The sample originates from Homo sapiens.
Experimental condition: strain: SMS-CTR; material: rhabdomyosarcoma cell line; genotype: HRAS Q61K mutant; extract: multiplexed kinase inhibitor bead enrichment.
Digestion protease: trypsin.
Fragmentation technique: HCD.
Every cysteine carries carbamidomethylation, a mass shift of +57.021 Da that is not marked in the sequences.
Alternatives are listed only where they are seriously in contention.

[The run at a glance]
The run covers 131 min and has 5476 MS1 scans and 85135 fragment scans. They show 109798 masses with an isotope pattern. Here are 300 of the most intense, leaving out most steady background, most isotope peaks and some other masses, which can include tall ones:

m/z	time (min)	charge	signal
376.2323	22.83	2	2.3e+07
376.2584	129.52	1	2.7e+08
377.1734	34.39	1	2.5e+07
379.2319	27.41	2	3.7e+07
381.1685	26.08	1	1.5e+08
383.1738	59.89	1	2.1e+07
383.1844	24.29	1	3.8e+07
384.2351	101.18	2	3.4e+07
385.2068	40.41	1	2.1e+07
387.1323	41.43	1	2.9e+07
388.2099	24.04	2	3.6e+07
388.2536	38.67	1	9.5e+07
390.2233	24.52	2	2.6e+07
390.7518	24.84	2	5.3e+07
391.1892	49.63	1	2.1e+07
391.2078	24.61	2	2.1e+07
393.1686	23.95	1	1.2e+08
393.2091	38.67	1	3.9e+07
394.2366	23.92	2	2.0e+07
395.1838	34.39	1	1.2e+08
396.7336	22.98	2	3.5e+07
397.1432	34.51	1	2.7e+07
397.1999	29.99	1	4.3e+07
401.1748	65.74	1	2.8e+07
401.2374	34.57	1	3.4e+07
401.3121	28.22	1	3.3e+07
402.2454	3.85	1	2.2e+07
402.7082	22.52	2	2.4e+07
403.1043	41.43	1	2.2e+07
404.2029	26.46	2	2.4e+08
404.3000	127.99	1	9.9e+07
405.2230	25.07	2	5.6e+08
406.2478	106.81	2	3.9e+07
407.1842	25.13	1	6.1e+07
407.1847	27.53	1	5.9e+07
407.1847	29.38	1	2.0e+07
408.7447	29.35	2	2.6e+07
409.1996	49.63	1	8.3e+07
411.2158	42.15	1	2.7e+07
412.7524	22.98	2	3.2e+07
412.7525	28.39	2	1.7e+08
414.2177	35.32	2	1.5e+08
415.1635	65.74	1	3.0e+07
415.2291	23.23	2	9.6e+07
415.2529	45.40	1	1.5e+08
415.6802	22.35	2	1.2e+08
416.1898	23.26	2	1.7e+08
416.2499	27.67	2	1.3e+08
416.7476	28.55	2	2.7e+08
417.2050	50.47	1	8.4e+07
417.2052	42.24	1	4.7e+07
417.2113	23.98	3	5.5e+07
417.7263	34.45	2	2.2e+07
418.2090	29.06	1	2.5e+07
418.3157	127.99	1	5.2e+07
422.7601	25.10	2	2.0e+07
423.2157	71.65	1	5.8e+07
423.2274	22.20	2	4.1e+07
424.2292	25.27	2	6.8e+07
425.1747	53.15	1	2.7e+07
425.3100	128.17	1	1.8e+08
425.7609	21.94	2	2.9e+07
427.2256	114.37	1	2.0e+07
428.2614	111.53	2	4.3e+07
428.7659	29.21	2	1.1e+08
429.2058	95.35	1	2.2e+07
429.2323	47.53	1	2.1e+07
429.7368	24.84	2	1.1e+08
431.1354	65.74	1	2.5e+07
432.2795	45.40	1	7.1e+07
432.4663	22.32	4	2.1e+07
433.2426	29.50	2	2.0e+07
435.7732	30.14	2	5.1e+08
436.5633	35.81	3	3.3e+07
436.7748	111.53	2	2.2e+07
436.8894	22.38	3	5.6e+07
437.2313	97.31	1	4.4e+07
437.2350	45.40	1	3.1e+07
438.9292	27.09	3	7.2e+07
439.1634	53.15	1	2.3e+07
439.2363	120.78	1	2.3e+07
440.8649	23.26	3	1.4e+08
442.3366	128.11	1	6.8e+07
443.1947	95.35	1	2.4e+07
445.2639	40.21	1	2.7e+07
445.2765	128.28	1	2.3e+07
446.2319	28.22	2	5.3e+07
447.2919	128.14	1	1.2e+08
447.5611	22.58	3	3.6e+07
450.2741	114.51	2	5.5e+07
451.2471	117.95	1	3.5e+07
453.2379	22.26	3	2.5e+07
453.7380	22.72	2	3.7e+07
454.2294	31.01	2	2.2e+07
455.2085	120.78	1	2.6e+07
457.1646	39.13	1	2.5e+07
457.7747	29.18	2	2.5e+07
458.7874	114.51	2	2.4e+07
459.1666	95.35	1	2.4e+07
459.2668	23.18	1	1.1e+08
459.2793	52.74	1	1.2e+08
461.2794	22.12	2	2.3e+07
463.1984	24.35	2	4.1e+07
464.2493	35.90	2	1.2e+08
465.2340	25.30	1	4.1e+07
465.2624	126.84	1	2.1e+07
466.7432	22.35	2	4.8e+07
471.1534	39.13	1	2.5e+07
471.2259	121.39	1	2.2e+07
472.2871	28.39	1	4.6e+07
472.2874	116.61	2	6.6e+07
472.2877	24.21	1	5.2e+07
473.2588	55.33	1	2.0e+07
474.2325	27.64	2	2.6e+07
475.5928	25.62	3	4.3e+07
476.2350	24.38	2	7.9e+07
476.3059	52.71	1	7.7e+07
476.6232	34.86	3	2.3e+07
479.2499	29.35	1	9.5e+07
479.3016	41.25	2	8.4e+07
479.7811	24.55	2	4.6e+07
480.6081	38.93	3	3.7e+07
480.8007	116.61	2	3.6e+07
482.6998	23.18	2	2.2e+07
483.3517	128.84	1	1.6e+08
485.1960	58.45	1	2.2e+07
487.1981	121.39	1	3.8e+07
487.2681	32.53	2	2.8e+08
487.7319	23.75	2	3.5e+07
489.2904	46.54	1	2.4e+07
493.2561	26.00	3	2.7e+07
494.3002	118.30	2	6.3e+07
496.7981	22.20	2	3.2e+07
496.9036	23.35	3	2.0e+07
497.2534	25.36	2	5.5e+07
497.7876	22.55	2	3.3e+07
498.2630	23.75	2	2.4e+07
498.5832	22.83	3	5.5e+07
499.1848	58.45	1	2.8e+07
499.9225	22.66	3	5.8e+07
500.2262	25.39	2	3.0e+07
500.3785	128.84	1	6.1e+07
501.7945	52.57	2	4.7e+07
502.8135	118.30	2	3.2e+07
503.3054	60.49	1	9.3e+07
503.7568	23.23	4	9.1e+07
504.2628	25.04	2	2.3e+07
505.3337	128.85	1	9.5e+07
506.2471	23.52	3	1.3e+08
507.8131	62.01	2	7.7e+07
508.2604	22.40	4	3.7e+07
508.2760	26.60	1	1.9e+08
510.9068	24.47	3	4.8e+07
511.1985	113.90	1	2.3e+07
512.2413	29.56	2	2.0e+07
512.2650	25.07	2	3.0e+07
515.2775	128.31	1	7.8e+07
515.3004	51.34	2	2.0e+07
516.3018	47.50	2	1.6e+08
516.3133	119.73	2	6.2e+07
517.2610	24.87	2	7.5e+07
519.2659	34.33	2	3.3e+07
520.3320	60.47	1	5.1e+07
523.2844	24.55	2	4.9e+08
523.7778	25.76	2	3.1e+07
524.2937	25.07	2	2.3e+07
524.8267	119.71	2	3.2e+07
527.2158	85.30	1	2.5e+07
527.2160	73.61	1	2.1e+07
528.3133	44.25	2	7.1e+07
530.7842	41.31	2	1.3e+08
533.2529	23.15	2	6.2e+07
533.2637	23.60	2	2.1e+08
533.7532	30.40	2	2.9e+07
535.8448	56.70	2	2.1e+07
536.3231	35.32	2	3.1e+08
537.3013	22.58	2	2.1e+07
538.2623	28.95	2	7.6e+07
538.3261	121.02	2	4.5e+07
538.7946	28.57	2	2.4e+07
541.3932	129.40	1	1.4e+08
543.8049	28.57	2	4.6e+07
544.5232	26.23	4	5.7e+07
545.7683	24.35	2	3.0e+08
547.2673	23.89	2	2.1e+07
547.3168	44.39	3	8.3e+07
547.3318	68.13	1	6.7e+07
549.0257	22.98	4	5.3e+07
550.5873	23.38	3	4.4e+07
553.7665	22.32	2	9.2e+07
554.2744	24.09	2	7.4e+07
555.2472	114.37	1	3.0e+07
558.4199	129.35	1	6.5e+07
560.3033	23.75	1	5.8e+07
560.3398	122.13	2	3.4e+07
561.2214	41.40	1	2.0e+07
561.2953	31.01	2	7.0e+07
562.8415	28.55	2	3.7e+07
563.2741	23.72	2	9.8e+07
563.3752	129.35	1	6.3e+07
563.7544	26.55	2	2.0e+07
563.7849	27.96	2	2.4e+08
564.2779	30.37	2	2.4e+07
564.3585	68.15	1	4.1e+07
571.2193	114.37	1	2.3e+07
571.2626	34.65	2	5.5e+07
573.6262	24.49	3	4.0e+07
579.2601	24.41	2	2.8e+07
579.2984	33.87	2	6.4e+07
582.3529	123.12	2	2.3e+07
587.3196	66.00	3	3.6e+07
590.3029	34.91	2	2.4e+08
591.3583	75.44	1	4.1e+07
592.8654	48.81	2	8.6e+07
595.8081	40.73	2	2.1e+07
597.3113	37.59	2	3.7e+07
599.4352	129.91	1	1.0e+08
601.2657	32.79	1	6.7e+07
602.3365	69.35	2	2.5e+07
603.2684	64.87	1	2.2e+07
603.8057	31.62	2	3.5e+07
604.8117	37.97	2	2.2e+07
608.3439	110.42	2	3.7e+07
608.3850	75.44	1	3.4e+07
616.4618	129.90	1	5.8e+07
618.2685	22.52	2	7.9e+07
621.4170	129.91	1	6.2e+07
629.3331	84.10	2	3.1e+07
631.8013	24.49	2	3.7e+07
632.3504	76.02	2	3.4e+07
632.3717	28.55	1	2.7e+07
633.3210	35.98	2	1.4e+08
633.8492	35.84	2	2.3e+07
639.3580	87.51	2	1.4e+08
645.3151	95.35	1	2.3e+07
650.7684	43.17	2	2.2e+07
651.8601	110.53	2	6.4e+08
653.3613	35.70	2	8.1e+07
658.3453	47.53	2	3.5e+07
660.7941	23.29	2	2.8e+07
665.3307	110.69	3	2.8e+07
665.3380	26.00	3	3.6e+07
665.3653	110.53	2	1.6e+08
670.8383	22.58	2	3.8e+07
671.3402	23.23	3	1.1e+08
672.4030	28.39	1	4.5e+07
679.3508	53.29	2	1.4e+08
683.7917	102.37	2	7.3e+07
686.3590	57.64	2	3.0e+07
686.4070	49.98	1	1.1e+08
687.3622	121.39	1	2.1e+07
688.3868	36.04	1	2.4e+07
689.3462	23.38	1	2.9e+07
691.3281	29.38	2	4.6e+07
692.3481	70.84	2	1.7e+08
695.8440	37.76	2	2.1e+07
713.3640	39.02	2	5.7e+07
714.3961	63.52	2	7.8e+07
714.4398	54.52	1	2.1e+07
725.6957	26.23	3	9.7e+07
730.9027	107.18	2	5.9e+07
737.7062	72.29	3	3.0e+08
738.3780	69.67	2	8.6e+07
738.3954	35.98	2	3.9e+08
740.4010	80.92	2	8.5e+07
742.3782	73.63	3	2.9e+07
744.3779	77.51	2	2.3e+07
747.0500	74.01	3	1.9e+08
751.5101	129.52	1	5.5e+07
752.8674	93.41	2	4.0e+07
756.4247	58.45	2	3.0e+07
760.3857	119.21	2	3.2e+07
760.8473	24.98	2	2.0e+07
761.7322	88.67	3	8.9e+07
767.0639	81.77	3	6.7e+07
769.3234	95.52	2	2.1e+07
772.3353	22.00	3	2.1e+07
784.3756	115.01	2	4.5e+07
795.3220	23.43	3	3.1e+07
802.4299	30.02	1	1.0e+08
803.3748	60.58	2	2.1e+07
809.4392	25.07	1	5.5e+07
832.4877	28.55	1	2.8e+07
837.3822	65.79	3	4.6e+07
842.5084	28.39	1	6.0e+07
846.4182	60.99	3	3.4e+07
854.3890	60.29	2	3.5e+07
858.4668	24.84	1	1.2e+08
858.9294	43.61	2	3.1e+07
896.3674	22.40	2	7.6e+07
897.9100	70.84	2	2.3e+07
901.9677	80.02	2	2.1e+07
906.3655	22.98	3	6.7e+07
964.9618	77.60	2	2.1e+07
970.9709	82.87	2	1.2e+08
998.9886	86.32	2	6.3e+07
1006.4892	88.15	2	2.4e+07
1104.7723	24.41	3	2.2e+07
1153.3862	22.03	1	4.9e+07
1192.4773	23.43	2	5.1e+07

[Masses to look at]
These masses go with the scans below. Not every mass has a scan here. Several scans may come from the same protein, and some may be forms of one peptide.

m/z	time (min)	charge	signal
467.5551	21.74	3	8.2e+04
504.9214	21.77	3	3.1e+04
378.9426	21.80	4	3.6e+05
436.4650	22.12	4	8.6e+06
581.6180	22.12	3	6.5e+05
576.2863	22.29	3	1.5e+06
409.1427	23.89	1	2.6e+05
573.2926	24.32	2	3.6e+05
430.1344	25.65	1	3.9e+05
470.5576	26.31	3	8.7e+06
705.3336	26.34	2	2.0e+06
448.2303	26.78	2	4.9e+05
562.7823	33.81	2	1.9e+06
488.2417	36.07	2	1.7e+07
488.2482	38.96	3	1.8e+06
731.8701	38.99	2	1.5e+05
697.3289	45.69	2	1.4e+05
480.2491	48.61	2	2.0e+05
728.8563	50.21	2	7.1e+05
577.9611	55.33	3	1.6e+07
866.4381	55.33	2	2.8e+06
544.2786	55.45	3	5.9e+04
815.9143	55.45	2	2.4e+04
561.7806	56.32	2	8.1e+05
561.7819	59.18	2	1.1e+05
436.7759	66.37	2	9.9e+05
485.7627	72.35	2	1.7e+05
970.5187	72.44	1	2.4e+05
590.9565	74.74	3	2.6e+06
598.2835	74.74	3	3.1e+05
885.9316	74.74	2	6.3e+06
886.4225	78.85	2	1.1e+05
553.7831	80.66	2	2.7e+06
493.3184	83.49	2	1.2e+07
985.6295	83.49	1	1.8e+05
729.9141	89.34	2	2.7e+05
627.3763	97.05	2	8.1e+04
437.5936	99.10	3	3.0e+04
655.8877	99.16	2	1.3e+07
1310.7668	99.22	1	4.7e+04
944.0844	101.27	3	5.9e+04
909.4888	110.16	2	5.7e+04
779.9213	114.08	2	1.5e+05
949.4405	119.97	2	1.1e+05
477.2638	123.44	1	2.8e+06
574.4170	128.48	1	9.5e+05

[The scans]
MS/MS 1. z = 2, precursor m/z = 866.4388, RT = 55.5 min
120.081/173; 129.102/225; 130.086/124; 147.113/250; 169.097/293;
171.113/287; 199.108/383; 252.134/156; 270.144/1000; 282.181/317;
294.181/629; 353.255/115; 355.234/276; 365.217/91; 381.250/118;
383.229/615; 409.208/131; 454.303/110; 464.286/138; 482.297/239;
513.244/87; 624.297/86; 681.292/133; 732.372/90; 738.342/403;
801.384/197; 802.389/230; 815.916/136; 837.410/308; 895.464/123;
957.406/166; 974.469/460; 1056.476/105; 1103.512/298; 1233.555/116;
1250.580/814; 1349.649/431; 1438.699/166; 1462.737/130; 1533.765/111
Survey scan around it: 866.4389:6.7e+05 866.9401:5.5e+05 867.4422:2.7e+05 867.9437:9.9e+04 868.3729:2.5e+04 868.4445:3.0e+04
Peak labels:
mz,ion
147.113,y1 +K
294.181,y2 +F
409.208,y3 +D
624.297,y5 +NT
738.342,y6 +N
837.410,y7 +V
974.469,y8 +H
1103.512,y9 +E
1250.580,y10 +F
1349.649,y11 +V
1462.737,y12 +L
1533.765,y13 +A
815.916,y14++ +P
199.108,b2 +TP
270.144,b3 +A
383.229,b4 +L
482.297,b5 +V
895.464,b8 +FEH
1438.699,b13
129.102,y1-H2O
130.086,y1-NH3
1233.555,y10-NH3
252.134,b3-H2O
365.217,b4-H2O
464.286,b5-H2O
171.113,a2
355.234,a4
454.303,a5
169.097,int PA
282.181,int PAL
381.250,int PALV
513.244,int VFEH
120.081,F immonium
Best candidate: TPALVFEHVNNTDFK - very high, 99%

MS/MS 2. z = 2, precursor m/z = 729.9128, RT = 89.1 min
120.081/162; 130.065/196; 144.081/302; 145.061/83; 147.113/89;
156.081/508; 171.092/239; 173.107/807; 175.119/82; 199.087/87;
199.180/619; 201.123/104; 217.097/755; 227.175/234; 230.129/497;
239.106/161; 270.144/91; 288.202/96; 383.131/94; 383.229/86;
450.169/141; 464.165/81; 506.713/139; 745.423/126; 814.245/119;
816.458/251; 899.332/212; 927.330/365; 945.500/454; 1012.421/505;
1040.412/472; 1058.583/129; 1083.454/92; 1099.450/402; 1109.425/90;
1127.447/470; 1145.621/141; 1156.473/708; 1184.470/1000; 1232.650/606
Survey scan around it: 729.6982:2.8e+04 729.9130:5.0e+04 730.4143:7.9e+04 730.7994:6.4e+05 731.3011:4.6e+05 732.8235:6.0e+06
Peak labels:
mz,ion
175.119,y1 +R
288.202,y2 +L
745.423,y6
816.458,y7 +A
945.500,y8 +E
1058.583,y9 +I
1145.621,y10 +S
1232.650,y11 +S
227.175,b2 +LI
383.229,b4-H2O
199.180,a2
Best candidate: LISSIEAQLSELR - very high, 99%

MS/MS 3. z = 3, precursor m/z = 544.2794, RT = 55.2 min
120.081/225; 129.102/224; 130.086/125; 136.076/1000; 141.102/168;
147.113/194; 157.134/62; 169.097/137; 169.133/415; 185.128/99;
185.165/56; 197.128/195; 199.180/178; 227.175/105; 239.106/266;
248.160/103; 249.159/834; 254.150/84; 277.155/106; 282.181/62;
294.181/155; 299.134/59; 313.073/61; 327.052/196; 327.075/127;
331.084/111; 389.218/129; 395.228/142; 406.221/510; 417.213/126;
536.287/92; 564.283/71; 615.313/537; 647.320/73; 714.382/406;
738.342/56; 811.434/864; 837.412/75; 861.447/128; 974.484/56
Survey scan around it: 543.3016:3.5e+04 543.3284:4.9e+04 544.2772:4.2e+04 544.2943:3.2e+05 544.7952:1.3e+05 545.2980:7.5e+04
Relative to scan 1, the neutral mass is about 101.05 Da lighter. Shared peaks include that scan's y1, y2, y6 and y7. Moved by the same mass: that scan's b3 to 169.097 (b2 here), b4 to 282.181 (b3 here).
Peak labels:
mz,ion
147.113,y1 +K
294.181,y2 +F
738.342,y6
837.412,y7 +V
169.097,b2 +PA
282.181,b3 +L
129.102,y1-H2O
130.086,y1-NH3
277.155,y2-NH3
141.102,a2
120.081,F immonium
Best candidate: PALVFEHVNNTDFK - high, 95%

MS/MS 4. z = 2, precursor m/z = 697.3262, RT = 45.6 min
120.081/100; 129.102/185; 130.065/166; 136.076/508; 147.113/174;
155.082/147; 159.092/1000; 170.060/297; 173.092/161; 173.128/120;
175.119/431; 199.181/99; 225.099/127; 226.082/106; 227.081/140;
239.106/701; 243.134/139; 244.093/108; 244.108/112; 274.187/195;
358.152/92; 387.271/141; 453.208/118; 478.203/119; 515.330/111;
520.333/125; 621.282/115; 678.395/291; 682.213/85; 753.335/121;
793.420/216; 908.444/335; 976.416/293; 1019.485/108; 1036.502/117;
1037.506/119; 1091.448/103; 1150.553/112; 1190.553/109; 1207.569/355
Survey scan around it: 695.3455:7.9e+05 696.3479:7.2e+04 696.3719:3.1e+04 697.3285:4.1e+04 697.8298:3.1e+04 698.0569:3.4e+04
Peak labels:
mz,ion
175.119,y1 +R
274.187,y2 +V
387.271,y3 +L
515.330,y4 +Q
678.395,y5 +Y
793.420,y6 +D
908.444,y7 +D
1036.502,y8 +Q
1150.553,y9 +N
1207.569,y10 +G
244.108,b2 +WG
358.152,b3 +N
1019.485,y8-NH3
1190.553,y10-NH3
244.093,int QD
136.076,Y immonium
159.092,W immonium
1037.506,y8 13C
Best candidate: WGNQDDYQLVR - very high, 99%

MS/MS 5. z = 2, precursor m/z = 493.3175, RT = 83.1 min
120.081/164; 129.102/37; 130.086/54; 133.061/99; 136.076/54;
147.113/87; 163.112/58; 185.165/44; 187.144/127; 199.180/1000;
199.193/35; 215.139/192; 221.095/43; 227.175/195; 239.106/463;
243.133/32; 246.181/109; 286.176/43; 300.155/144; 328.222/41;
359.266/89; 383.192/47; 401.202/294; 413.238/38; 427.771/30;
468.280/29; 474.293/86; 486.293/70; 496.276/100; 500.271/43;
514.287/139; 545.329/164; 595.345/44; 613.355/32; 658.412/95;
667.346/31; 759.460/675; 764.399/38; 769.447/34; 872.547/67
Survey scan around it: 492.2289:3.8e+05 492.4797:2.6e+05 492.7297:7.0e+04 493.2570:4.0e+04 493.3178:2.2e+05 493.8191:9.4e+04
Peak labels:
mz,ion
147.113,y1 +K
246.181,y2 +V
359.266,y3 +I
474.293,y4 +D
545.329,y5 +A
658.412,y6 +L
759.460,y7 +T
872.547,y8 +I
227.175,b2 +II
328.222,b3 +T
129.102,y1-H2O
130.086,y1-NH3
427.771,y8-H2O++
199.180,a2
187.144,int IT-CO
215.139,int IT
286.176,int TLA
300.155,int LAD
401.202,int TLAD
413.238,int LADI
Best candidate: IITLADIVK - very high, 99%

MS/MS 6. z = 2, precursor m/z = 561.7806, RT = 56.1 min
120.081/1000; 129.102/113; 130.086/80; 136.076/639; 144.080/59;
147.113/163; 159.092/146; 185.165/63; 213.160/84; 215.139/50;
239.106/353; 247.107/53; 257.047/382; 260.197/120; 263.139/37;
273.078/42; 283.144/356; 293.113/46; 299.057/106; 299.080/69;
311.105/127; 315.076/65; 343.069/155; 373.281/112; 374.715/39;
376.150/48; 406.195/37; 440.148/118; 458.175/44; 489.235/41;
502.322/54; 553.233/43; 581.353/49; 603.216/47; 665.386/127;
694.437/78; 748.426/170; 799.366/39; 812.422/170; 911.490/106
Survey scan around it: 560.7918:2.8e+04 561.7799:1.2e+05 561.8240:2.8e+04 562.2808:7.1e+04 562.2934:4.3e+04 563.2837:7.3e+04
Peak labels:
mz,ion
147.113,y1 +K
260.197,y2 +L
373.281,y3 +L
502.322,y4 +E
665.386,y5 +Y
812.422,y6 +M(+15.99)
458.175,b3 +FYM(+15.99)
129.102,y1-H2O
130.086,y1-NH3
748.426,y6-CH4SO
911.490,y7-CH4SO
799.366,b6-CH4SO
283.144,a2
293.113,int YE
311.105,int YM(+15.99)
406.195,int YEL
440.148,int M(+15.99)YE
553.233,int M(+15.99)YEL
120.081,F immonium
136.076,Y immonium
Best candidate: FYM(+15.99)YELLK - low, 50%; else FYM(+15.99)YEILK - low, 50%
These differ only by I and L, which have the same mass.

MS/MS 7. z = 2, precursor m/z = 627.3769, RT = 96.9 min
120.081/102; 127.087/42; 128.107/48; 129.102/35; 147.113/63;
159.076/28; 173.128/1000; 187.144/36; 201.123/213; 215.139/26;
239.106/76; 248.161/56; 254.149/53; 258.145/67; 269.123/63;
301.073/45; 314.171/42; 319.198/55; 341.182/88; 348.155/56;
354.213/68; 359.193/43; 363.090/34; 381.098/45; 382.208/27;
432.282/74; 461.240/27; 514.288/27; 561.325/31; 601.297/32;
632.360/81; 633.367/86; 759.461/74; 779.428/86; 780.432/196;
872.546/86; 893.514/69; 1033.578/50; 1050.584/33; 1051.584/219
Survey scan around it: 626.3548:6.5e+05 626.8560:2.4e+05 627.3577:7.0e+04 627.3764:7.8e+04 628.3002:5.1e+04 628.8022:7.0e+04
Against scan 5, the neutral mass is about 268.12 Da heavier. The peaks in common include scan 5's y1, y7 and y8.
Peak labels:
mz,ion
147.113,y1 +K
759.461,y7
872.546,y8 +I
269.123,b3 +GPN
382.208,b4 +I
129.102,y1-H2O
127.087,a2
354.213,a4
Best candidate: GPNIITLADIVK - moderate, 75%

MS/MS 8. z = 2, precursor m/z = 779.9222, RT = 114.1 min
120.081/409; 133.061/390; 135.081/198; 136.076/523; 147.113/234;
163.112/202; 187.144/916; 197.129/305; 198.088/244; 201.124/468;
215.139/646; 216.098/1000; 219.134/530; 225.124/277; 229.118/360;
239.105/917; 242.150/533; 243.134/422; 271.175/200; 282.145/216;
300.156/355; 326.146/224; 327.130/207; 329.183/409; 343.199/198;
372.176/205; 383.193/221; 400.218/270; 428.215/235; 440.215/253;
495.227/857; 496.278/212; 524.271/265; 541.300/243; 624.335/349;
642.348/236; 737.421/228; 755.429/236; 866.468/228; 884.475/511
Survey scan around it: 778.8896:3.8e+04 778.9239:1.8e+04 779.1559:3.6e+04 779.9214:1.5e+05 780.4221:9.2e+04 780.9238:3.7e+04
Peak labels:
mz,ion
219.134,y2 +LS
215.139,b2 +TL
343.199,b3 +Q
400.218,b4 +G
642.348,b6 +LE
755.429,b7 +I
884.475,b8 +E
201.124,y2-H2O
329.183,y3-H2O
197.129,b2-H2O
383.193,b4-NH3
496.278,b5-NH3
624.335,b6-H2O
737.421,b7-H2O
866.468,b8-H2O
187.144,a2
282.145,int GLE-H2O
300.156,int GLE
372.176,int EIE
428.215,int QGLE
Best candidate: TLQGLEIELQSQLS - low, 50%; else TIQGLEIELQSQLS - low, 50%
These differ only by I and L, which have the same mass.

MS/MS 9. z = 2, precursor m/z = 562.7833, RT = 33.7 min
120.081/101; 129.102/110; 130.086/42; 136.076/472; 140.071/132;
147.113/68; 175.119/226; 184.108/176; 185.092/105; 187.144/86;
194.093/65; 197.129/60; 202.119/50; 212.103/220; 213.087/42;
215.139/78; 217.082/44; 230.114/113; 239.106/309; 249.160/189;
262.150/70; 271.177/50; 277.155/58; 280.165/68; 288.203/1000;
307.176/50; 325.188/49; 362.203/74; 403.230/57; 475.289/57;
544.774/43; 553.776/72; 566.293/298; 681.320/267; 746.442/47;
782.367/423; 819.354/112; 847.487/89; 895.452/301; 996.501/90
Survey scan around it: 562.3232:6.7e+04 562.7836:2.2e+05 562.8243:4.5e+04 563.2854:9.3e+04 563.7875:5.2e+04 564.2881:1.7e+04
Peak labels:
mz,ion
175.119,y1 +R
288.203,y2 +I
403.230,y3 +D
566.293,y4 +Y
681.320,y5 +D
782.367,y6 +T
895.452,y7 +L
996.501,y8 +T
230.114,b2 +QT
271.177,y2-NH3
212.103,b2-H2O
213.087,b2-NH3
325.188,b3-H2O
819.354,b7-H2O
202.119,a2
553.776,precursor-H2O++
187.144,int TL-CO
197.129,int TL-H2O
215.139,int TL
217.082,int TD
136.076,Y immonium
Best candidate: QTLTDYDIR - very high, 99%

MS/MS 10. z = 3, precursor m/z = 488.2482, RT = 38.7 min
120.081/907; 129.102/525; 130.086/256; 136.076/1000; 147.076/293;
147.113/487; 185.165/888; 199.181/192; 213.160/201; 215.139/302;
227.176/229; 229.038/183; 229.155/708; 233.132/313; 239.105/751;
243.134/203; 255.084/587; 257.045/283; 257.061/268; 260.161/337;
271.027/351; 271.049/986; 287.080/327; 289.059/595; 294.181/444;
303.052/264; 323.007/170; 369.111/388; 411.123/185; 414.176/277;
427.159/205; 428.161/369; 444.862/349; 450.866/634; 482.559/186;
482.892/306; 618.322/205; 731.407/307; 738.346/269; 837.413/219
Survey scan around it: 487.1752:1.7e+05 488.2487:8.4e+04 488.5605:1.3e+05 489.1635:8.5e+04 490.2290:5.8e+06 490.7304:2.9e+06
Relative to scan 3, the neutral mass is about 168.09 Da lighter. Shared peaks include that scan's y1, y2, y6 and y7.
Peak labels:
mz,ion
147.113,y1 +K
294.181,y2 +F
738.346,y6
837.413,y7 +V
213.160,b2 +LV
129.102,y1-H2O
130.086,y1-NH3
185.165,a2
414.176,int FEH
120.081,F immonium
Best candidate: LVFEHVNNTDFK - high, 90%

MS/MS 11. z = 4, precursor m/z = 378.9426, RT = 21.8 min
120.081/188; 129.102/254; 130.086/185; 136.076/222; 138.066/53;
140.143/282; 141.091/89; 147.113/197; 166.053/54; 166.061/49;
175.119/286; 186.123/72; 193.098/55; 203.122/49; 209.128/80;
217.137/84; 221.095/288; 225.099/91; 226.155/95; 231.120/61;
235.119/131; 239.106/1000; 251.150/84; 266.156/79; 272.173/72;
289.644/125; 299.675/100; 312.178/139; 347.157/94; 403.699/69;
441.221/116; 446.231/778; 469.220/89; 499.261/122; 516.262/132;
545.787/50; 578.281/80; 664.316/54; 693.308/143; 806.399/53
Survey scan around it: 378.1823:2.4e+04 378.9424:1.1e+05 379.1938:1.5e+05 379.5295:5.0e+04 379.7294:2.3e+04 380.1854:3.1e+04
Peak labels:
mz,ion
175.119,y1 +R
312.178,y2 +H
441.221,y3 +E
578.281,y4 +H
289.644,y4++
693.308,y5 +D
347.157,y5++
806.399,y6 +I
403.699,y6++
469.220,y7++ +M
226.155,b2 +KP
209.128,b2-NH3
Best candidate: KPHNVMIDHEHR - very high, 99%

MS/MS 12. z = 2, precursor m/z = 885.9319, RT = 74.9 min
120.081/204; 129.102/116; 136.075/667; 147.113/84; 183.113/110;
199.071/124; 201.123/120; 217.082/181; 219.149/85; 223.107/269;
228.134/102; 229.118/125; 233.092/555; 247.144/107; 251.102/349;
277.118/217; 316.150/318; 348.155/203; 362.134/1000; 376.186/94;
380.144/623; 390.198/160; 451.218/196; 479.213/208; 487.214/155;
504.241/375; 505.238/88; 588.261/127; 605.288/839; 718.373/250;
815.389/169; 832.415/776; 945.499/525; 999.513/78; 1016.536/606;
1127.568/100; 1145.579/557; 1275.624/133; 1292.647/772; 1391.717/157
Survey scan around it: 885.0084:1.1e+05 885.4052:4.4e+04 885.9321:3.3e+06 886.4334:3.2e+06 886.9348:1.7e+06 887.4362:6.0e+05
Peak labels:
mz,ion
147.113,y1 +K
390.198,y3 +NE
504.241,y4 +N
605.288,y5 +T
718.373,y6 +I
832.415,y7 +N
945.499,y8 +I
1016.536,y9 +A
1145.579,y10 +E
1292.647,y11 +F
1391.717,y12 +V
251.102,b2 +YS
380.144,b3 +E
479.213,b4 +V
129.102,y1-H2O
487.214,y4-NH3
588.261,y5-NH3
815.389,y7-NH3
999.513,y9-NH3
1127.568,y10-H2O
1275.624,y11-NH3
233.092,b2-H2O
362.134,b3-H2O
223.107,a2
451.218,a4
199.071,int SE-H2O
201.123,int EV-CO
217.082,int SE
219.149,int VF-CO
228.134,int IN
229.118,int EV
247.144,int VF
277.118,int FE
316.150,int SEV
348.155,int FEA
376.186,int EVF
120.081,F immonium
136.075,Y immonium
Best candidate: YSEVFEAINITNNEK - very high, 99%

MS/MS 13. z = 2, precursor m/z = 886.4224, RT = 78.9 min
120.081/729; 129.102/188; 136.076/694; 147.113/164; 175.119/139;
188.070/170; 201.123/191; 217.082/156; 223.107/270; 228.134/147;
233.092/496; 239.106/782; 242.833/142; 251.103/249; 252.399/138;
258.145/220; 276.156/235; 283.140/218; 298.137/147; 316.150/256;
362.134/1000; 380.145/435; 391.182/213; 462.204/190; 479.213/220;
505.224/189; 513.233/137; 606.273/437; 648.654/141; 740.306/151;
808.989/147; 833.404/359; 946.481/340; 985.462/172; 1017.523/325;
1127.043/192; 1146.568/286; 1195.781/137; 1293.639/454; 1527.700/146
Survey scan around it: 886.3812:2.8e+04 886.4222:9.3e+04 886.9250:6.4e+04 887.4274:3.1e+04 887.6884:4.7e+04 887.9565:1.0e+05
Relative to scan 12, this peptide measures about 0.98 Da heavier. Shared peaks include that scan's b2, b3, b4 and y1. Moved by the same mass: that scan's y3 to 391.182, y4 to 505.224, y5 to 606.273, y7 to 833.404, y8 to 946.481.
Peak labels:
mz,ion
147.113,y1 +K
276.156,y2 +E
391.182,y3 +N(+0.98)
505.224,y4 +N
606.273,y5 +T
833.404,y7 +NI
946.481,y8 +I
1017.523,y9 +A
1146.568,y10 +E
1293.639,y11 +F
251.103,b2 +YS
380.145,b3 +E
479.213,b4 +V
129.102,y1-H2O
258.145,y2-H2O
233.092,b2-H2O
362.134,b3-H2O
223.107,a2
217.082,int SE
228.134,int IN
298.137,int SEV-H2O
316.150,int SEV
120.081,F immonium
136.076,Y immonium
Best candidate: YSEVFEAINITNN(+0.98)EK - very high, 98%

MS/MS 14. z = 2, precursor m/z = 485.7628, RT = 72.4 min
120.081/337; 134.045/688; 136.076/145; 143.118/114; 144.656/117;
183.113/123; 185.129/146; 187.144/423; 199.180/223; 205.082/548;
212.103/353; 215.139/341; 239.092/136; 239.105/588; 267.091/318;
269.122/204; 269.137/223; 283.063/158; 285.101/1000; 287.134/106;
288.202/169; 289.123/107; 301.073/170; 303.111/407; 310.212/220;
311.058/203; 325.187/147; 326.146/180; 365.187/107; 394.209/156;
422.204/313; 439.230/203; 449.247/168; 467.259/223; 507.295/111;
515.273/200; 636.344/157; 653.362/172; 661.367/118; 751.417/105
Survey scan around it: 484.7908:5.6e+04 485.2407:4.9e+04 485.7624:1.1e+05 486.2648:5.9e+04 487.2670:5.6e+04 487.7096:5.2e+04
Peak labels:
mz,ion
134.045,y1 +D
205.082,y2 +A
212.103,b3 +GGP
326.146,b4 +N
439.230,b5 +I
653.362,b7 +IT
422.204,b5-NH3
325.187,int PNI
Best candidate: GGPNIITLAD - very high, 99%

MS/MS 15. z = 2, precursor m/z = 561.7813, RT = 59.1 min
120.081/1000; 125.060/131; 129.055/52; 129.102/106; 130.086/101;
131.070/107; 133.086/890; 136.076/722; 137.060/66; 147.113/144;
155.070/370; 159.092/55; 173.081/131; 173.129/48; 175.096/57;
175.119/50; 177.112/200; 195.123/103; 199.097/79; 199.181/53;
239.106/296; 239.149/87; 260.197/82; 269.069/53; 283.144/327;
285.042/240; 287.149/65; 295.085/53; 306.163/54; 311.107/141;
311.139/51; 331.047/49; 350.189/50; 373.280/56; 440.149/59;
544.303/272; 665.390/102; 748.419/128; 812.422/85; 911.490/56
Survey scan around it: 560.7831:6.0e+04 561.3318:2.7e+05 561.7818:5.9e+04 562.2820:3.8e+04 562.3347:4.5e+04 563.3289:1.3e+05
Peak labels:
mz,ion
147.113,y1 +K
260.197,y2 +L
373.280,y3 +I
665.390,y5 +YE
812.422,y6 +M(+15.99)
311.139,b2 +FY
129.102,y1-H2O
130.086,y1-NH3
748.419,y6-CH4SO
911.490,y7-CH4SO
283.144,a2
440.149,int M(+15.99)YE
120.081,F immonium
136.076,Y immonium
Best candidate: FYM(+15.99)YEILK - low, 50%; else FYM(+15.99)YELLK - low, 50%
These differ only by I and L, which have the same mass.

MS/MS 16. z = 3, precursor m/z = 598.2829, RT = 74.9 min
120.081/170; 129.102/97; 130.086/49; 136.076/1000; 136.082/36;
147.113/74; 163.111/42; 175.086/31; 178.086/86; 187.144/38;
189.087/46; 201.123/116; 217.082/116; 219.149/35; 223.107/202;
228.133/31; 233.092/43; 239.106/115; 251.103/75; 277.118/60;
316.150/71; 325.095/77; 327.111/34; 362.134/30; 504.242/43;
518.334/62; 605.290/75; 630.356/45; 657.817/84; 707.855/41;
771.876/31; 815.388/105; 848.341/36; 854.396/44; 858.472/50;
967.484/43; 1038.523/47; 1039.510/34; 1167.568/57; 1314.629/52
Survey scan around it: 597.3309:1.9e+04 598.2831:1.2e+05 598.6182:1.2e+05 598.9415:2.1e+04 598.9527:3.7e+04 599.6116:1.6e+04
Peak labels: -
Best candidate: no confident match

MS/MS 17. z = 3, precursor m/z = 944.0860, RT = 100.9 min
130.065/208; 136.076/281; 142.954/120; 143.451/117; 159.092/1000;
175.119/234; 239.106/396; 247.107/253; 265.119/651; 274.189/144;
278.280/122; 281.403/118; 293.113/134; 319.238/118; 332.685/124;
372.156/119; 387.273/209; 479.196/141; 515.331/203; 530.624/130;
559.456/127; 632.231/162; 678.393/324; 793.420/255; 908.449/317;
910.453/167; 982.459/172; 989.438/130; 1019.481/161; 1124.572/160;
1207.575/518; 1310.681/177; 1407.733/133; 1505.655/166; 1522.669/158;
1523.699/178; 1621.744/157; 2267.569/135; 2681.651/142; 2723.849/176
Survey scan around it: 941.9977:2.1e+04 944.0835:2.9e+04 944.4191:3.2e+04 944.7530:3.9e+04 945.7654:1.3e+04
Relative to scan 4, the neutral mass is about 1436.60 Da heavier. Shared peaks include scan 4's y1, y2, y3, y4, y5, y6, y7 and y10.
Peak labels:
mz,ion
175.119,y1 +R
274.189,y2 +V
387.273,y3 +L
515.331,y4 +Q
678.393,y5 +Y
793.420,y6 +D
908.449,y7 +D
1207.575,y10 +GNQ
1522.669,y12 +EW
1621.744,y13 +V
293.113,b2 +EY
479.196,b3 +W
1019.481,y8-NH3
1505.655,y12-NH3
265.119,a2
136.076,Y immonium
159.092,W immonium
Best candidate: EYWDYESHVVEWGNQDDYQLVR - very high, 99%

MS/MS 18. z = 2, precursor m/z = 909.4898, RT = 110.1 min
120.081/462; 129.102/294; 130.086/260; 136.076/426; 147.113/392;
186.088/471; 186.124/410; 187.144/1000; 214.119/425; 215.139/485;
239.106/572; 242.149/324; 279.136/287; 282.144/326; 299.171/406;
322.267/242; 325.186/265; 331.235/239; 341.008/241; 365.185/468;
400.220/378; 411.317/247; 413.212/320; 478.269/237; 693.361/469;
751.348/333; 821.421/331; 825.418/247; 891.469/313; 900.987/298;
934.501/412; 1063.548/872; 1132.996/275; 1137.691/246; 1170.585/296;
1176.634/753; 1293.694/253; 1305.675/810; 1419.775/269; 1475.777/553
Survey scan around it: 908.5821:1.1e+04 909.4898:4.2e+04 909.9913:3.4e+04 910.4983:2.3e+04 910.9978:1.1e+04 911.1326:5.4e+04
Peak labels:
mz,ion
147.113,y1 +K
365.185,y3 +SM
478.269,y4 +L
693.361,y6 +SQ
821.421,y7 +Q
934.501,y8 +L
1063.548,y9 +E
1176.634,y10 +I
1305.675,y11 +E
1475.777,y13 +GL
215.139,b2 +TL
400.220,b4 +QG
129.102,y1-H2O
130.086,y1-NH3
325.186,b3-H2O
187.144,a2
186.088,int QG
242.149,int LQ
299.171,int LQG
Best candidate: TLQGLEIELQSQLSMK - low, 50%; else TIQGLEIELQSQLSMK - low, 50%
These differ only by I and L, which have the same mass.

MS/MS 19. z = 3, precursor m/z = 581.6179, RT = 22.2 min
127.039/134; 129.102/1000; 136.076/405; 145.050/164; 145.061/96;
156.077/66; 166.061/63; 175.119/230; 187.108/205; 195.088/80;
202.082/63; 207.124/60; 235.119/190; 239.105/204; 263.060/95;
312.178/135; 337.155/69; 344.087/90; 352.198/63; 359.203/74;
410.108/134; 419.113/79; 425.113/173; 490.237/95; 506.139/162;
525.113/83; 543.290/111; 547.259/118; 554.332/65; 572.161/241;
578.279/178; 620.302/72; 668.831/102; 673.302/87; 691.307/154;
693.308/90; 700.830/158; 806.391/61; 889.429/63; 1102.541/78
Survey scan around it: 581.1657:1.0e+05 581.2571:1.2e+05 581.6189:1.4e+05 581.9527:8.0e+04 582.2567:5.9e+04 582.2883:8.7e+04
Relative to scan 11, the neutral mass is about 230.09 Da heavier. Recurring here: that scan's y1, y2, y4, y5 and y6.
Peak labels:
mz,ion
175.119,y1 +R
312.178,y2 +H
578.279,y4 +HE
693.308,y5 +D
806.391,y6 +I
700.830,y11++
889.429,y7-CH4SO
1102.541,y9-CH4SO
668.831,y11-CH4SO++
187.108,a2
Best candidate: DVKPHNVM(+15.99)IDHEHR - high, 90%

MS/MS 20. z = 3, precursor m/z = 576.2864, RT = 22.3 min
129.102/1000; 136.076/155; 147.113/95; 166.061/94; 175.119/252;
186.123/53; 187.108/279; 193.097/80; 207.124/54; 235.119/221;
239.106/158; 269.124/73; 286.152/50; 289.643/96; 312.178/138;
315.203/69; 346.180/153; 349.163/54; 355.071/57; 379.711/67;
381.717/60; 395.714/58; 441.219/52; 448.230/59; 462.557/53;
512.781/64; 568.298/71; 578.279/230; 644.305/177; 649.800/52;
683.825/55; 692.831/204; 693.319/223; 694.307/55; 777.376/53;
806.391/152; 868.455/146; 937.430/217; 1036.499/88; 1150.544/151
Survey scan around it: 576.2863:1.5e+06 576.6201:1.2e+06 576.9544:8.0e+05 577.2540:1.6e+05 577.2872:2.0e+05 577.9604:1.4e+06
Relative to scan 19, this peptide measures about 15.99 Da lighter. Shared peaks include scan 19's y1, y2, y4 and y6. Moved by the same mass, divided by the ion's charge: scan 19's y11++ to 692.831.
Peak labels:
mz,ion
175.119,y1 +R
312.178,y2 +H
441.219,y3 +E
578.279,y4 +H
289.643,y4++
806.391,y6 +ID
937.430,y7 +M
1036.499,y8 +V
1150.544,y9 +N
644.305,y10++ +H
692.831,y11++ +P
346.180,b6++
395.714,b7++ +V
683.825,y11-H2O++
187.108,a2
315.203,a3
207.124,int PH-CO
235.119,int PH
349.163,int PHN
448.230,int PHNV
Best candidate: DVKPHNVMIDHEHR - very high, 99%

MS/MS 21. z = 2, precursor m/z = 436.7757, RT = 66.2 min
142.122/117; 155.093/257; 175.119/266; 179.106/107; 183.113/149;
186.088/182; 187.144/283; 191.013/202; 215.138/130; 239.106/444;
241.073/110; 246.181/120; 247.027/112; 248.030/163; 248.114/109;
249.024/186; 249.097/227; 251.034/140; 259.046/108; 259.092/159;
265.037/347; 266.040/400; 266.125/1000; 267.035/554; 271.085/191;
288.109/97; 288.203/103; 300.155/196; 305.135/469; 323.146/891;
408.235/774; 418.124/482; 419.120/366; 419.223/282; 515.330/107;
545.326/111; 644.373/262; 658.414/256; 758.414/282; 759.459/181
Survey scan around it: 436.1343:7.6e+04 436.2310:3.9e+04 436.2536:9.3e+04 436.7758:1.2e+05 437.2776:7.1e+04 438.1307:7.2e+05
Compared with scan 5, this peptide measures about 113.08 Da lighter. The peaks in common include that scan's y2, y5, y6 and y7. Shifted by that mass: that scan's b3 to 215.138 (b2 here).
Peak labels:
mz,ion
246.181,y2 +VK
545.326,y5 +ADI
658.414,y6 +L
759.459,y7 +T
215.138,b2 +IT
187.144,a2
Best candidate: ITLADIVK - moderate, 75%

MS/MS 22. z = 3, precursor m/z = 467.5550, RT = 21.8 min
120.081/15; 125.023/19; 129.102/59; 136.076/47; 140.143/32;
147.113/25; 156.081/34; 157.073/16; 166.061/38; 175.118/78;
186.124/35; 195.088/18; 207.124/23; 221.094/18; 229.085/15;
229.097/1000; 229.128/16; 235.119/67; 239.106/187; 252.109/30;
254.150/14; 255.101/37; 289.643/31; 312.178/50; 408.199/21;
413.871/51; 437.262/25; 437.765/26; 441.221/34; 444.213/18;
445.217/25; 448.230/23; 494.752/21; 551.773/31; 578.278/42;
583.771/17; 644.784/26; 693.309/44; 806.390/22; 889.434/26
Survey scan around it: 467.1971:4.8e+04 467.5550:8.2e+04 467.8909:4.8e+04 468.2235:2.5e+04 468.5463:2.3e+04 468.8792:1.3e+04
Compared with scan 19, this peptide measures about 342.19 Da lighter. Recurring here: that scan's y1, y2, y4, y5 and y6.
Peak labels:
mz,ion
175.118,y1 +R
312.178,y2 +H
441.221,y3 +E
578.278,y4 +H
289.643,y4++
693.309,y5 +D
806.390,y6 +I
583.771,y9++ +NVM(+15.99)
235.119,b2 +PH
448.230,b4 +NV
889.434,y7-CH4SO
551.773,y9-CH4SO++
207.124,a2
Best candidate: PHNVM(+15.99)IDHEHR - very high, 99%

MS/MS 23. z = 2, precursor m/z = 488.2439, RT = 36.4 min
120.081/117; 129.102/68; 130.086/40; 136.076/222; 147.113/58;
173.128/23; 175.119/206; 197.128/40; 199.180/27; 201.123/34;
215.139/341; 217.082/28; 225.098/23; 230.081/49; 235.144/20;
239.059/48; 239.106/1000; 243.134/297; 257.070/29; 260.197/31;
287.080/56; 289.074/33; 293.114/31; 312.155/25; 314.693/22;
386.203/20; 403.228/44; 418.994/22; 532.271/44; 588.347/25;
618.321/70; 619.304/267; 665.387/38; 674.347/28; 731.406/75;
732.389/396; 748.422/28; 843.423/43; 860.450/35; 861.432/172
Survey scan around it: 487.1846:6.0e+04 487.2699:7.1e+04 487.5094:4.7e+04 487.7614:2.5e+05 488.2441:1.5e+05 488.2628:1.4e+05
Peak labels:
mz,ion
147.113,y1 +K
260.197,y2 +L
665.387,y5 +YEI
129.102,y1-H2O
130.086,y1-NH3
748.422,y6-CH4SO
136.076,Y immonium
Best candidate: YM(+15.99)YEILK - very low, 30%; else YM(+15.99)YELLK - very low, 30%
These differ only by I and L, which have the same mass.

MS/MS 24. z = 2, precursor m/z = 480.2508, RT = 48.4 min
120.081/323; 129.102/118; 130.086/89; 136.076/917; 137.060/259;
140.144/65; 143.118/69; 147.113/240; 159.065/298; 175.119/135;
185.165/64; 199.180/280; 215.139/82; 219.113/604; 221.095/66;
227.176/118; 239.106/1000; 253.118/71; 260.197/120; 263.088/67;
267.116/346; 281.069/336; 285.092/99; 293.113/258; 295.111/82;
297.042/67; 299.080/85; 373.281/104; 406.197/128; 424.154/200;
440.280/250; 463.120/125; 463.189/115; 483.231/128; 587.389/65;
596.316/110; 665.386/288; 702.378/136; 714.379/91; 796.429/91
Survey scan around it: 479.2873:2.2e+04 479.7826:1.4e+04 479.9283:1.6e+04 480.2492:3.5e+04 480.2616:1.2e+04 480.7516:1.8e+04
Peak labels:
mz,ion
147.113,y1 +K
260.197,y2 +L
373.281,y3 +I
665.386,y5 +YE
796.429,y6 +M
295.111,b2 +YM
129.102,y1-H2O
130.086,y1-NH3
267.116,a2
406.197,int YEI
424.154,int MYE
136.076,Y immonium
Best candidate: YMYEILK - low, 50%; else YMYELLK - low, 50%
These differ only by I and L, which have the same mass.

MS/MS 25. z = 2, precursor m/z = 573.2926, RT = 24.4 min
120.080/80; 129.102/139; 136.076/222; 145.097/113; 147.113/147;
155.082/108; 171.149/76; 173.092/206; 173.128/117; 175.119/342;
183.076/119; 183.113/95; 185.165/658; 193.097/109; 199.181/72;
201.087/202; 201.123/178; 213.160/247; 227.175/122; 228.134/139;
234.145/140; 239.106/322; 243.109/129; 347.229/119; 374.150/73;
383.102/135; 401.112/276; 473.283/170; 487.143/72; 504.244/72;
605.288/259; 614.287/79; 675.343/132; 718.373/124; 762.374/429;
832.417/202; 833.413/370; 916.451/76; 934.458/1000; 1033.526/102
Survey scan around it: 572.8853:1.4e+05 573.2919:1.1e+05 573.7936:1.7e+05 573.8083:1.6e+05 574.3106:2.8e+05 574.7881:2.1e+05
Compared with scan 12, the neutral mass is about 625.28 Da lighter. Recurring here: scan 12's y1, y4, y5, y6 and y7.
Peak labels:
mz,ion
147.113,y1 +K
504.244,y4 +NNE
605.288,y5 +T
718.373,y6 +I
832.417,y7 +N
201.087,b2 +EA
129.102,y1-H2O
183.076,b2-H2O
173.092,a2
Best candidate: EAINITNNEK - very high, 99%

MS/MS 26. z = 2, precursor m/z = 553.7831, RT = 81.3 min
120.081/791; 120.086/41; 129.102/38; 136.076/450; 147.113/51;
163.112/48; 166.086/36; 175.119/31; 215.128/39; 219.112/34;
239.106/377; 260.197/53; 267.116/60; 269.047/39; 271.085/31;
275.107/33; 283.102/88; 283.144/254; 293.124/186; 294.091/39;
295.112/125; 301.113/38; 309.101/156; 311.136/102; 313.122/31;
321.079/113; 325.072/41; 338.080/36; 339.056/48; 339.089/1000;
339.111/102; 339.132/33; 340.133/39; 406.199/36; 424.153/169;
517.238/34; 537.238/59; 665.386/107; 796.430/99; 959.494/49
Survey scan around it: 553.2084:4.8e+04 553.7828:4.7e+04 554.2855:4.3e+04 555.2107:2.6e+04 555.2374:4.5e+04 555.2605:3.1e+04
Peak labels:
mz,ion
147.113,y1 +K
260.197,y2 +L
665.386,y5 +YEL
796.430,y6 +M
959.494,y7 +Y
311.136,b2 +FY
129.102,y1-H2O
293.124,b2-H2O
283.144,a2
267.116,int YM-CO
295.112,int YM
406.199,int YEL
424.153,int MYE
537.238,int MYEL
120.081,F immonium
136.076,Y immonium
Best candidate: FYMYELLK - low, 50%; else FYMYEILK - low, 50%
These differ only by I and L, which have the same mass.

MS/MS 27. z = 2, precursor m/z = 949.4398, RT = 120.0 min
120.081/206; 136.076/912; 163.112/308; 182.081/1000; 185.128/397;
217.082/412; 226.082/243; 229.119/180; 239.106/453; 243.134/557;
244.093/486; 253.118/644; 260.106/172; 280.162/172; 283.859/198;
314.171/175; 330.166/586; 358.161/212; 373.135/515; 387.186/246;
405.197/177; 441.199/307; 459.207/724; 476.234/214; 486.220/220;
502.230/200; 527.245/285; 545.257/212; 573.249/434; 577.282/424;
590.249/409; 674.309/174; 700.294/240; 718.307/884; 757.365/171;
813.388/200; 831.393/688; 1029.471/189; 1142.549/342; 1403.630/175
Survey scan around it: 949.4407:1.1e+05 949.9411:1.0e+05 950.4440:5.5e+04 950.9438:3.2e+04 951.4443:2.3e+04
Peak labels:
mz,ion
182.081,y1 +Y
253.118,y2 +A
217.082,b2 +TD
330.166,b3 +L
459.207,b4 +E
590.249,b5 +M
718.307,b6 +Q
831.393,b7 +I
1403.630,b12
441.199,b4-H2O
700.294,b6-H2O
813.388,b7-H2O
1142.549,b10-H2O
185.128,int LA
226.082,int NE-H2O
229.119,int DL
243.134,int LE
244.093,int NE
260.106,int MQ
314.171,int ELA
358.161,int DLE
373.135,int NEE
486.220,int LNEE
502.230,int LEMQ
136.076,Y immonium
Best candidate: TDLEMQIESLNEELAY - very high, 99%

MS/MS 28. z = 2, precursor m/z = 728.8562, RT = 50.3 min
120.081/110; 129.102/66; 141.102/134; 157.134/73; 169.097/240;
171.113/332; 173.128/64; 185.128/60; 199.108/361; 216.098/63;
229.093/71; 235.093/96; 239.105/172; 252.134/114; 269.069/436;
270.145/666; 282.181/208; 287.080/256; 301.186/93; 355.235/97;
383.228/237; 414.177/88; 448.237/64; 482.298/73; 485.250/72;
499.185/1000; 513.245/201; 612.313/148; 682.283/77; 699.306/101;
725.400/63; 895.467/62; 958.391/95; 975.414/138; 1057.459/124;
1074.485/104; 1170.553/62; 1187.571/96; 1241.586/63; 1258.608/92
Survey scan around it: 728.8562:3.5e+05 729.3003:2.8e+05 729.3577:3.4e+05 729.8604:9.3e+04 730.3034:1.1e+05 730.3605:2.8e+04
Against scan 1, the neutral mass is about 275.17 Da lighter. Shared peaks include scan 1's b2, b3, b4, b5 and b8. Moved by the same mass: that scan's y8 to 699.306 (y6 here), y10 to 975.414 (y8 here), y11 to 1074.485 (y9 here), y12 to 1187.571 (y10 here), y13 to 1258.608 (y11 here).
Peak labels:
mz,ion
235.093,y2 +TD
699.306,y6
975.414,y8 +FE
1074.485,y9 +V
1187.571,y10 +L
1258.608,y11 +A
199.108,b2 +TP
270.145,b3 +A
383.228,b4 +L
482.298,b5 +V
895.467,b8 +FEH
448.237,b8++
682.283,y6-NH3
958.391,y8-NH3
1057.459,y9-NH3
1170.553,y10-NH3
1241.586,y11-NH3
252.134,b3-H2O
171.113,a2
355.235,a4
141.102,int PA-CO
157.134,int AL-CO
169.097,int PA
185.128,int AL
216.098,int NT
229.093,int NN
282.181,int PAL
414.177,int FEH
513.245,int VFEH
120.081,F immonium
Best candidate: TPALVFEHVNNTD - very high, 99%

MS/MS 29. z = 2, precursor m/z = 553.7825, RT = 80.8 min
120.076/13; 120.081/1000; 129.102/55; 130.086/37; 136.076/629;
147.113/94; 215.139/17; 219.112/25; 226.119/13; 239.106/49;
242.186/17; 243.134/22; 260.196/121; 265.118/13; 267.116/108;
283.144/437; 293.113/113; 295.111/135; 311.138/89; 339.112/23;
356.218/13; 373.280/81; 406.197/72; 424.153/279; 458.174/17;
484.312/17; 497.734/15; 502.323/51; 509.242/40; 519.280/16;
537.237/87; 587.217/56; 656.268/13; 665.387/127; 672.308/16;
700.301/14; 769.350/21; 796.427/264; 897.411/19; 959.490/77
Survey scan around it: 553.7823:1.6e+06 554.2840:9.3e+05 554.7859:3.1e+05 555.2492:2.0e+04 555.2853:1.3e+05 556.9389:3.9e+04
Peak labels:
mz,ion
147.113,y1 +K
260.196,y2 +L
373.280,y3 +I
502.323,y4 +E
665.387,y5 +Y
796.427,y6 +M
959.490,y7 +Y
311.138,b2 +FY
129.102,y1-H2O
130.086,y1-NH3
242.186,y2-H2O
484.312,y4-H2O
283.144,a2
215.139,int EI-CO
243.134,int EI
265.118,int YE-CO
267.116,int YM-CO
293.113,int YE
295.111,int YM
356.218,int EIL
406.197,int YEI
424.153,int MYE
458.174,int YMY
519.280,int YEIL
537.237,int MYEI
587.217,int YMYE
120.081,F immonium
136.076,Y immonium
Best candidate: FYMYEILK - low, 50%; else FYMYELLK - low, 50%
These differ only by I and L, which have the same mass.

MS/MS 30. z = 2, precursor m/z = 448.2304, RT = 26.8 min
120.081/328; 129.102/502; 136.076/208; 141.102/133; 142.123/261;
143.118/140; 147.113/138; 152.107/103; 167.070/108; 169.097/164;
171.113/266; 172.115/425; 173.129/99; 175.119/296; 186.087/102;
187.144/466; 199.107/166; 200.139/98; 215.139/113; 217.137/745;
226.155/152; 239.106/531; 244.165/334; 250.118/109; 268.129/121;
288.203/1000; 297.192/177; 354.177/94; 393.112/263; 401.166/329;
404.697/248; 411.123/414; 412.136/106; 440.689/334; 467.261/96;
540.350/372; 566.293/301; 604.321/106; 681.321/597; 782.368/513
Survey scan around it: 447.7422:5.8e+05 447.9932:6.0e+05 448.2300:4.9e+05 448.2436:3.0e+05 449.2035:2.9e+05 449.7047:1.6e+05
Against scan 9, the neutral mass is about 229.11 Da lighter. Shared peaks include scan 9's y1, y2, y4, y5 and y6.
Peak labels:
mz,ion
175.119,y1 +R
288.203,y2 +I
566.293,y4 +YD
681.321,y5 +D
782.368,y6 +T
215.139,b2 +LT
187.144,a2
136.076,Y immonium
Best candidate: LTDYDIR - very high, 99%

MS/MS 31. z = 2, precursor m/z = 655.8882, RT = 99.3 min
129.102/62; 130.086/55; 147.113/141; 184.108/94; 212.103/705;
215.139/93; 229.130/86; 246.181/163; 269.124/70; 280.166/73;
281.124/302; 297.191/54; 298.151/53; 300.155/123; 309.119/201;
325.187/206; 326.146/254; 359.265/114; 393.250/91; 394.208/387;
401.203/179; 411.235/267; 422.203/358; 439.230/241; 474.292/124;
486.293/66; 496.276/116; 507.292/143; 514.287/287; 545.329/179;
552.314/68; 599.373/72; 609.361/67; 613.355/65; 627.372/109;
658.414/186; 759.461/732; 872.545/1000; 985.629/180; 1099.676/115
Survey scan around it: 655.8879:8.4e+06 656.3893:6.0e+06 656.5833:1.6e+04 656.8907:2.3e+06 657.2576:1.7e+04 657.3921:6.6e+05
Compared with scan 5, this peptide measures about 325.14 Da heavier. The peaks in common include scan 5's y1, y2, y3, y4, y5, y6, y7 and y8. Shifted by that mass: scan 5's b2 to 552.314 (b6 here).
Peak labels:
mz,ion
147.113,y1 +K
246.181,y2 +V
359.265,y3 +I
474.292,y4 +D
545.329,y5 +A
658.414,y6 +L
759.461,y7 +T
872.545,y8 +I
985.629,y9 +I
1099.676,y10 +N
627.372,y12++ +GP
212.103,b3 +GGP
326.146,b4 +N
439.230,b5 +I
552.314,b6 +I
129.102,y1-H2O
130.086,y1-NH3
309.119,b4-NH3
422.203,b5-NH3
184.108,a3
298.151,a4
411.235,a5
215.139,int IT
269.124,int GPN
300.155,int LAD
325.187,int PNI
401.203,int TLAD
Best candidate: GGPNIITLADIVK - very high, 99%

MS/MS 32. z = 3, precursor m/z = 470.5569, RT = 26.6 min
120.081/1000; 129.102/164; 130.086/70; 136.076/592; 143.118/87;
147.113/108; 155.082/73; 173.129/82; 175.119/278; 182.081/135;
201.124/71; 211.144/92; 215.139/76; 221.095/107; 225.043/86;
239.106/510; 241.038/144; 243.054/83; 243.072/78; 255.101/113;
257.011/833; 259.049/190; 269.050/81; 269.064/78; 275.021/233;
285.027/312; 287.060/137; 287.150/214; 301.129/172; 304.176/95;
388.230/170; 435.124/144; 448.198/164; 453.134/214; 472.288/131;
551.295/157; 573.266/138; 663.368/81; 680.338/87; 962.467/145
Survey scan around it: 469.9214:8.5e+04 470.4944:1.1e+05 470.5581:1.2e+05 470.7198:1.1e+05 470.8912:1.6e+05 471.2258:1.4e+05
Peak labels:
mz,ion
175.119,y1 +R
388.230,y3 +NV
551.295,y4 +Y
680.338,y5 +E
962.467,y8 +PGQ
448.198,b3 +FYH
120.081,F immonium
136.076,Y immonium
Best candidate: FYHPGQEYNVR - very high, 99%

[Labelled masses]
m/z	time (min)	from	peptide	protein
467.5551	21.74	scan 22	PHNVM(+15.99)IDHEHR	CSNK2A1 (or a close relative)
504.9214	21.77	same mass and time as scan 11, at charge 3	KPHNVMIDHEHR	CSNK2A1 (or a close relative)
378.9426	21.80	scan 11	KPHNVMIDHEHR	CSNK2A1 (or a close relative)
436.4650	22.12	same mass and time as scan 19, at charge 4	DVKPHNVM(+15.99)IDHEHR	CSNK2A1 (or a close relative)
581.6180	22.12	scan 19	DVKPHNVM(+15.99)IDHEHR	CSNK2A1 (or a close relative)
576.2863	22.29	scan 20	DVKPHNVMIDHEHR	CSNK2A1 (or a close relative)
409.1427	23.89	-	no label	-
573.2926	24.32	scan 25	EAINITNNEK	CSNK2A1 (or a close relative)
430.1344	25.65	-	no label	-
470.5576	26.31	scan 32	FYHPGQEYNVR	CSNK2A1 (or a close relative)
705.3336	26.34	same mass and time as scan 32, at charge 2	FYHPGQEYNVR	CSNK2A1 (or a close relative)
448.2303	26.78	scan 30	LTDYDIR	CSNK2A1 (or a close relative)
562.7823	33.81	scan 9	QTLTDYDIR	CSNK2A1 (or a close relative)
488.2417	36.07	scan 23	YM(+15.99)YEILK (only a guess)	CSNK2A1 (or a close relative), if the peptide is right
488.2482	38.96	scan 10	LVFEHVNNTDFK	CSNK2A1 (or a close relative)
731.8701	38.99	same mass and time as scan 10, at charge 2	LVFEHVNNTDFK	CSNK2A1 (or a close relative)
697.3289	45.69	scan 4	WGNQDDYQLVR	CSNK2A1 (or a close relative)
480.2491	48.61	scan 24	YMYEILK (I or L uncertain)	CSNK2A1 (or a close relative)
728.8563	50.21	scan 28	TPALVFEHVNNTD	CSNK2A1 (or a close relative)
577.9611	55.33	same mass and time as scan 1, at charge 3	TPALVFEHVNNTDFK	CSNK2A1 (or a close relative)
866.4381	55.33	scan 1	TPALVFEHVNNTDFK	CSNK2A1 (or a close relative)
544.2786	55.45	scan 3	PALVFEHVNNTDFK	CSNK2A1 (or a close relative)
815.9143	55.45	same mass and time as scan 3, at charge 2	PALVFEHVNNTDFK	CSNK2A1 (or a close relative)
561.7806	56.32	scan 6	FYM(+15.99)YELLK (I or L uncertain)	CSNK2A1 (or a close relative)
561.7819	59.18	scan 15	FYM(+15.99)YEILK (I or L uncertain)	CSNK2A1 (or a close relative)
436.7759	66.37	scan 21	ITLADIVK (uncertain)	CSNK2A1 (or a close relative), if the peptide is right
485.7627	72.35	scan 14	GGPNIITLAD	CSNK2A1 (or a close relative)
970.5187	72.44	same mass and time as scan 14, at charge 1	GGPNIITLAD	CSNK2A1 (or a close relative)
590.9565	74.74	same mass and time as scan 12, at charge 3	YSEVFEAINITNNEK	CSNK2A1 (or a close relative)
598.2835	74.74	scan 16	no label	-
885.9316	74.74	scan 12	YSEVFEAINITNNEK	CSNK2A1 (or a close relative)
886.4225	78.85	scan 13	YSEVFEAINITNN(+0.98)EK	CSNK2A1 (or a close relative)
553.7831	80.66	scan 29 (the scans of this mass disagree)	FYMYEILK (I or L uncertain)	CSNK2A1 (or a close relative)
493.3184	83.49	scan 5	IITLADIVK	CSNK2A1 (or a close relative)
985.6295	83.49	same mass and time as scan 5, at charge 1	IITLADIVK	CSNK2A1 (or a close relative)
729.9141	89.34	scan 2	LISSIEAQLSELR	KRT13 (or a close relative), a contaminant
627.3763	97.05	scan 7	GPNIITLADIVK (uncertain)	CSNK2A1 (or a close relative), if the peptide is right
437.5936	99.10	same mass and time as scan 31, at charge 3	GGPNIITLADIVK	CSNK2A1 (or a close relative)
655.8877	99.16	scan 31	GGPNIITLADIVK	CSNK2A1 (or a close relative)
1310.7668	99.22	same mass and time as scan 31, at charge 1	GGPNIITLADIVK	CSNK2A1 (or a close relative)
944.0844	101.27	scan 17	EYWDYESHVVEWGNQDDYQLVR	CSNK2A1 (or a close relative)
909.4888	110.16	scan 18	TLQGLEIELQSQLSMK (I or L uncertain)	KRT13 (or a close relative), a contaminant
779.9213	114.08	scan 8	TLQGLEIELQSQLS (I or L uncertain)	KRT13 (or a close relative), a contaminant
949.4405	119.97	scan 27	TDLEMQIESLNEELAY	KRT13 (or a close relative), a contaminant
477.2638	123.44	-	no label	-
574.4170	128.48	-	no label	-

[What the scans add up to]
- Scans 1, 3, 4, 5, 6, 9, 10, 11, 12, 13, 14, 15, 17, 19, 20, 22, 24, 25, 26, 28, 29, 30, 31 and 32: 20 peptides of Casein kinase II subunit alpha (CSNK2A1, P68400). These scans cover residues 22-43, 50-64, 90-102, 108-122, 126-142, 156-169 and 181-191 of its 391 residues. Each could also come from a close relative. Scans 7, 21 and 23 may belong here too.
- Scans 2, 8, 18 and 27: 4 peptides of Keratin, type I cytoskeletal 13 (KRT13, P13646), a common contaminant. These scans cover residues 223-238, 327-342 and 366-378 of its 458 residues. 3 of the peptides could also come from a close relative.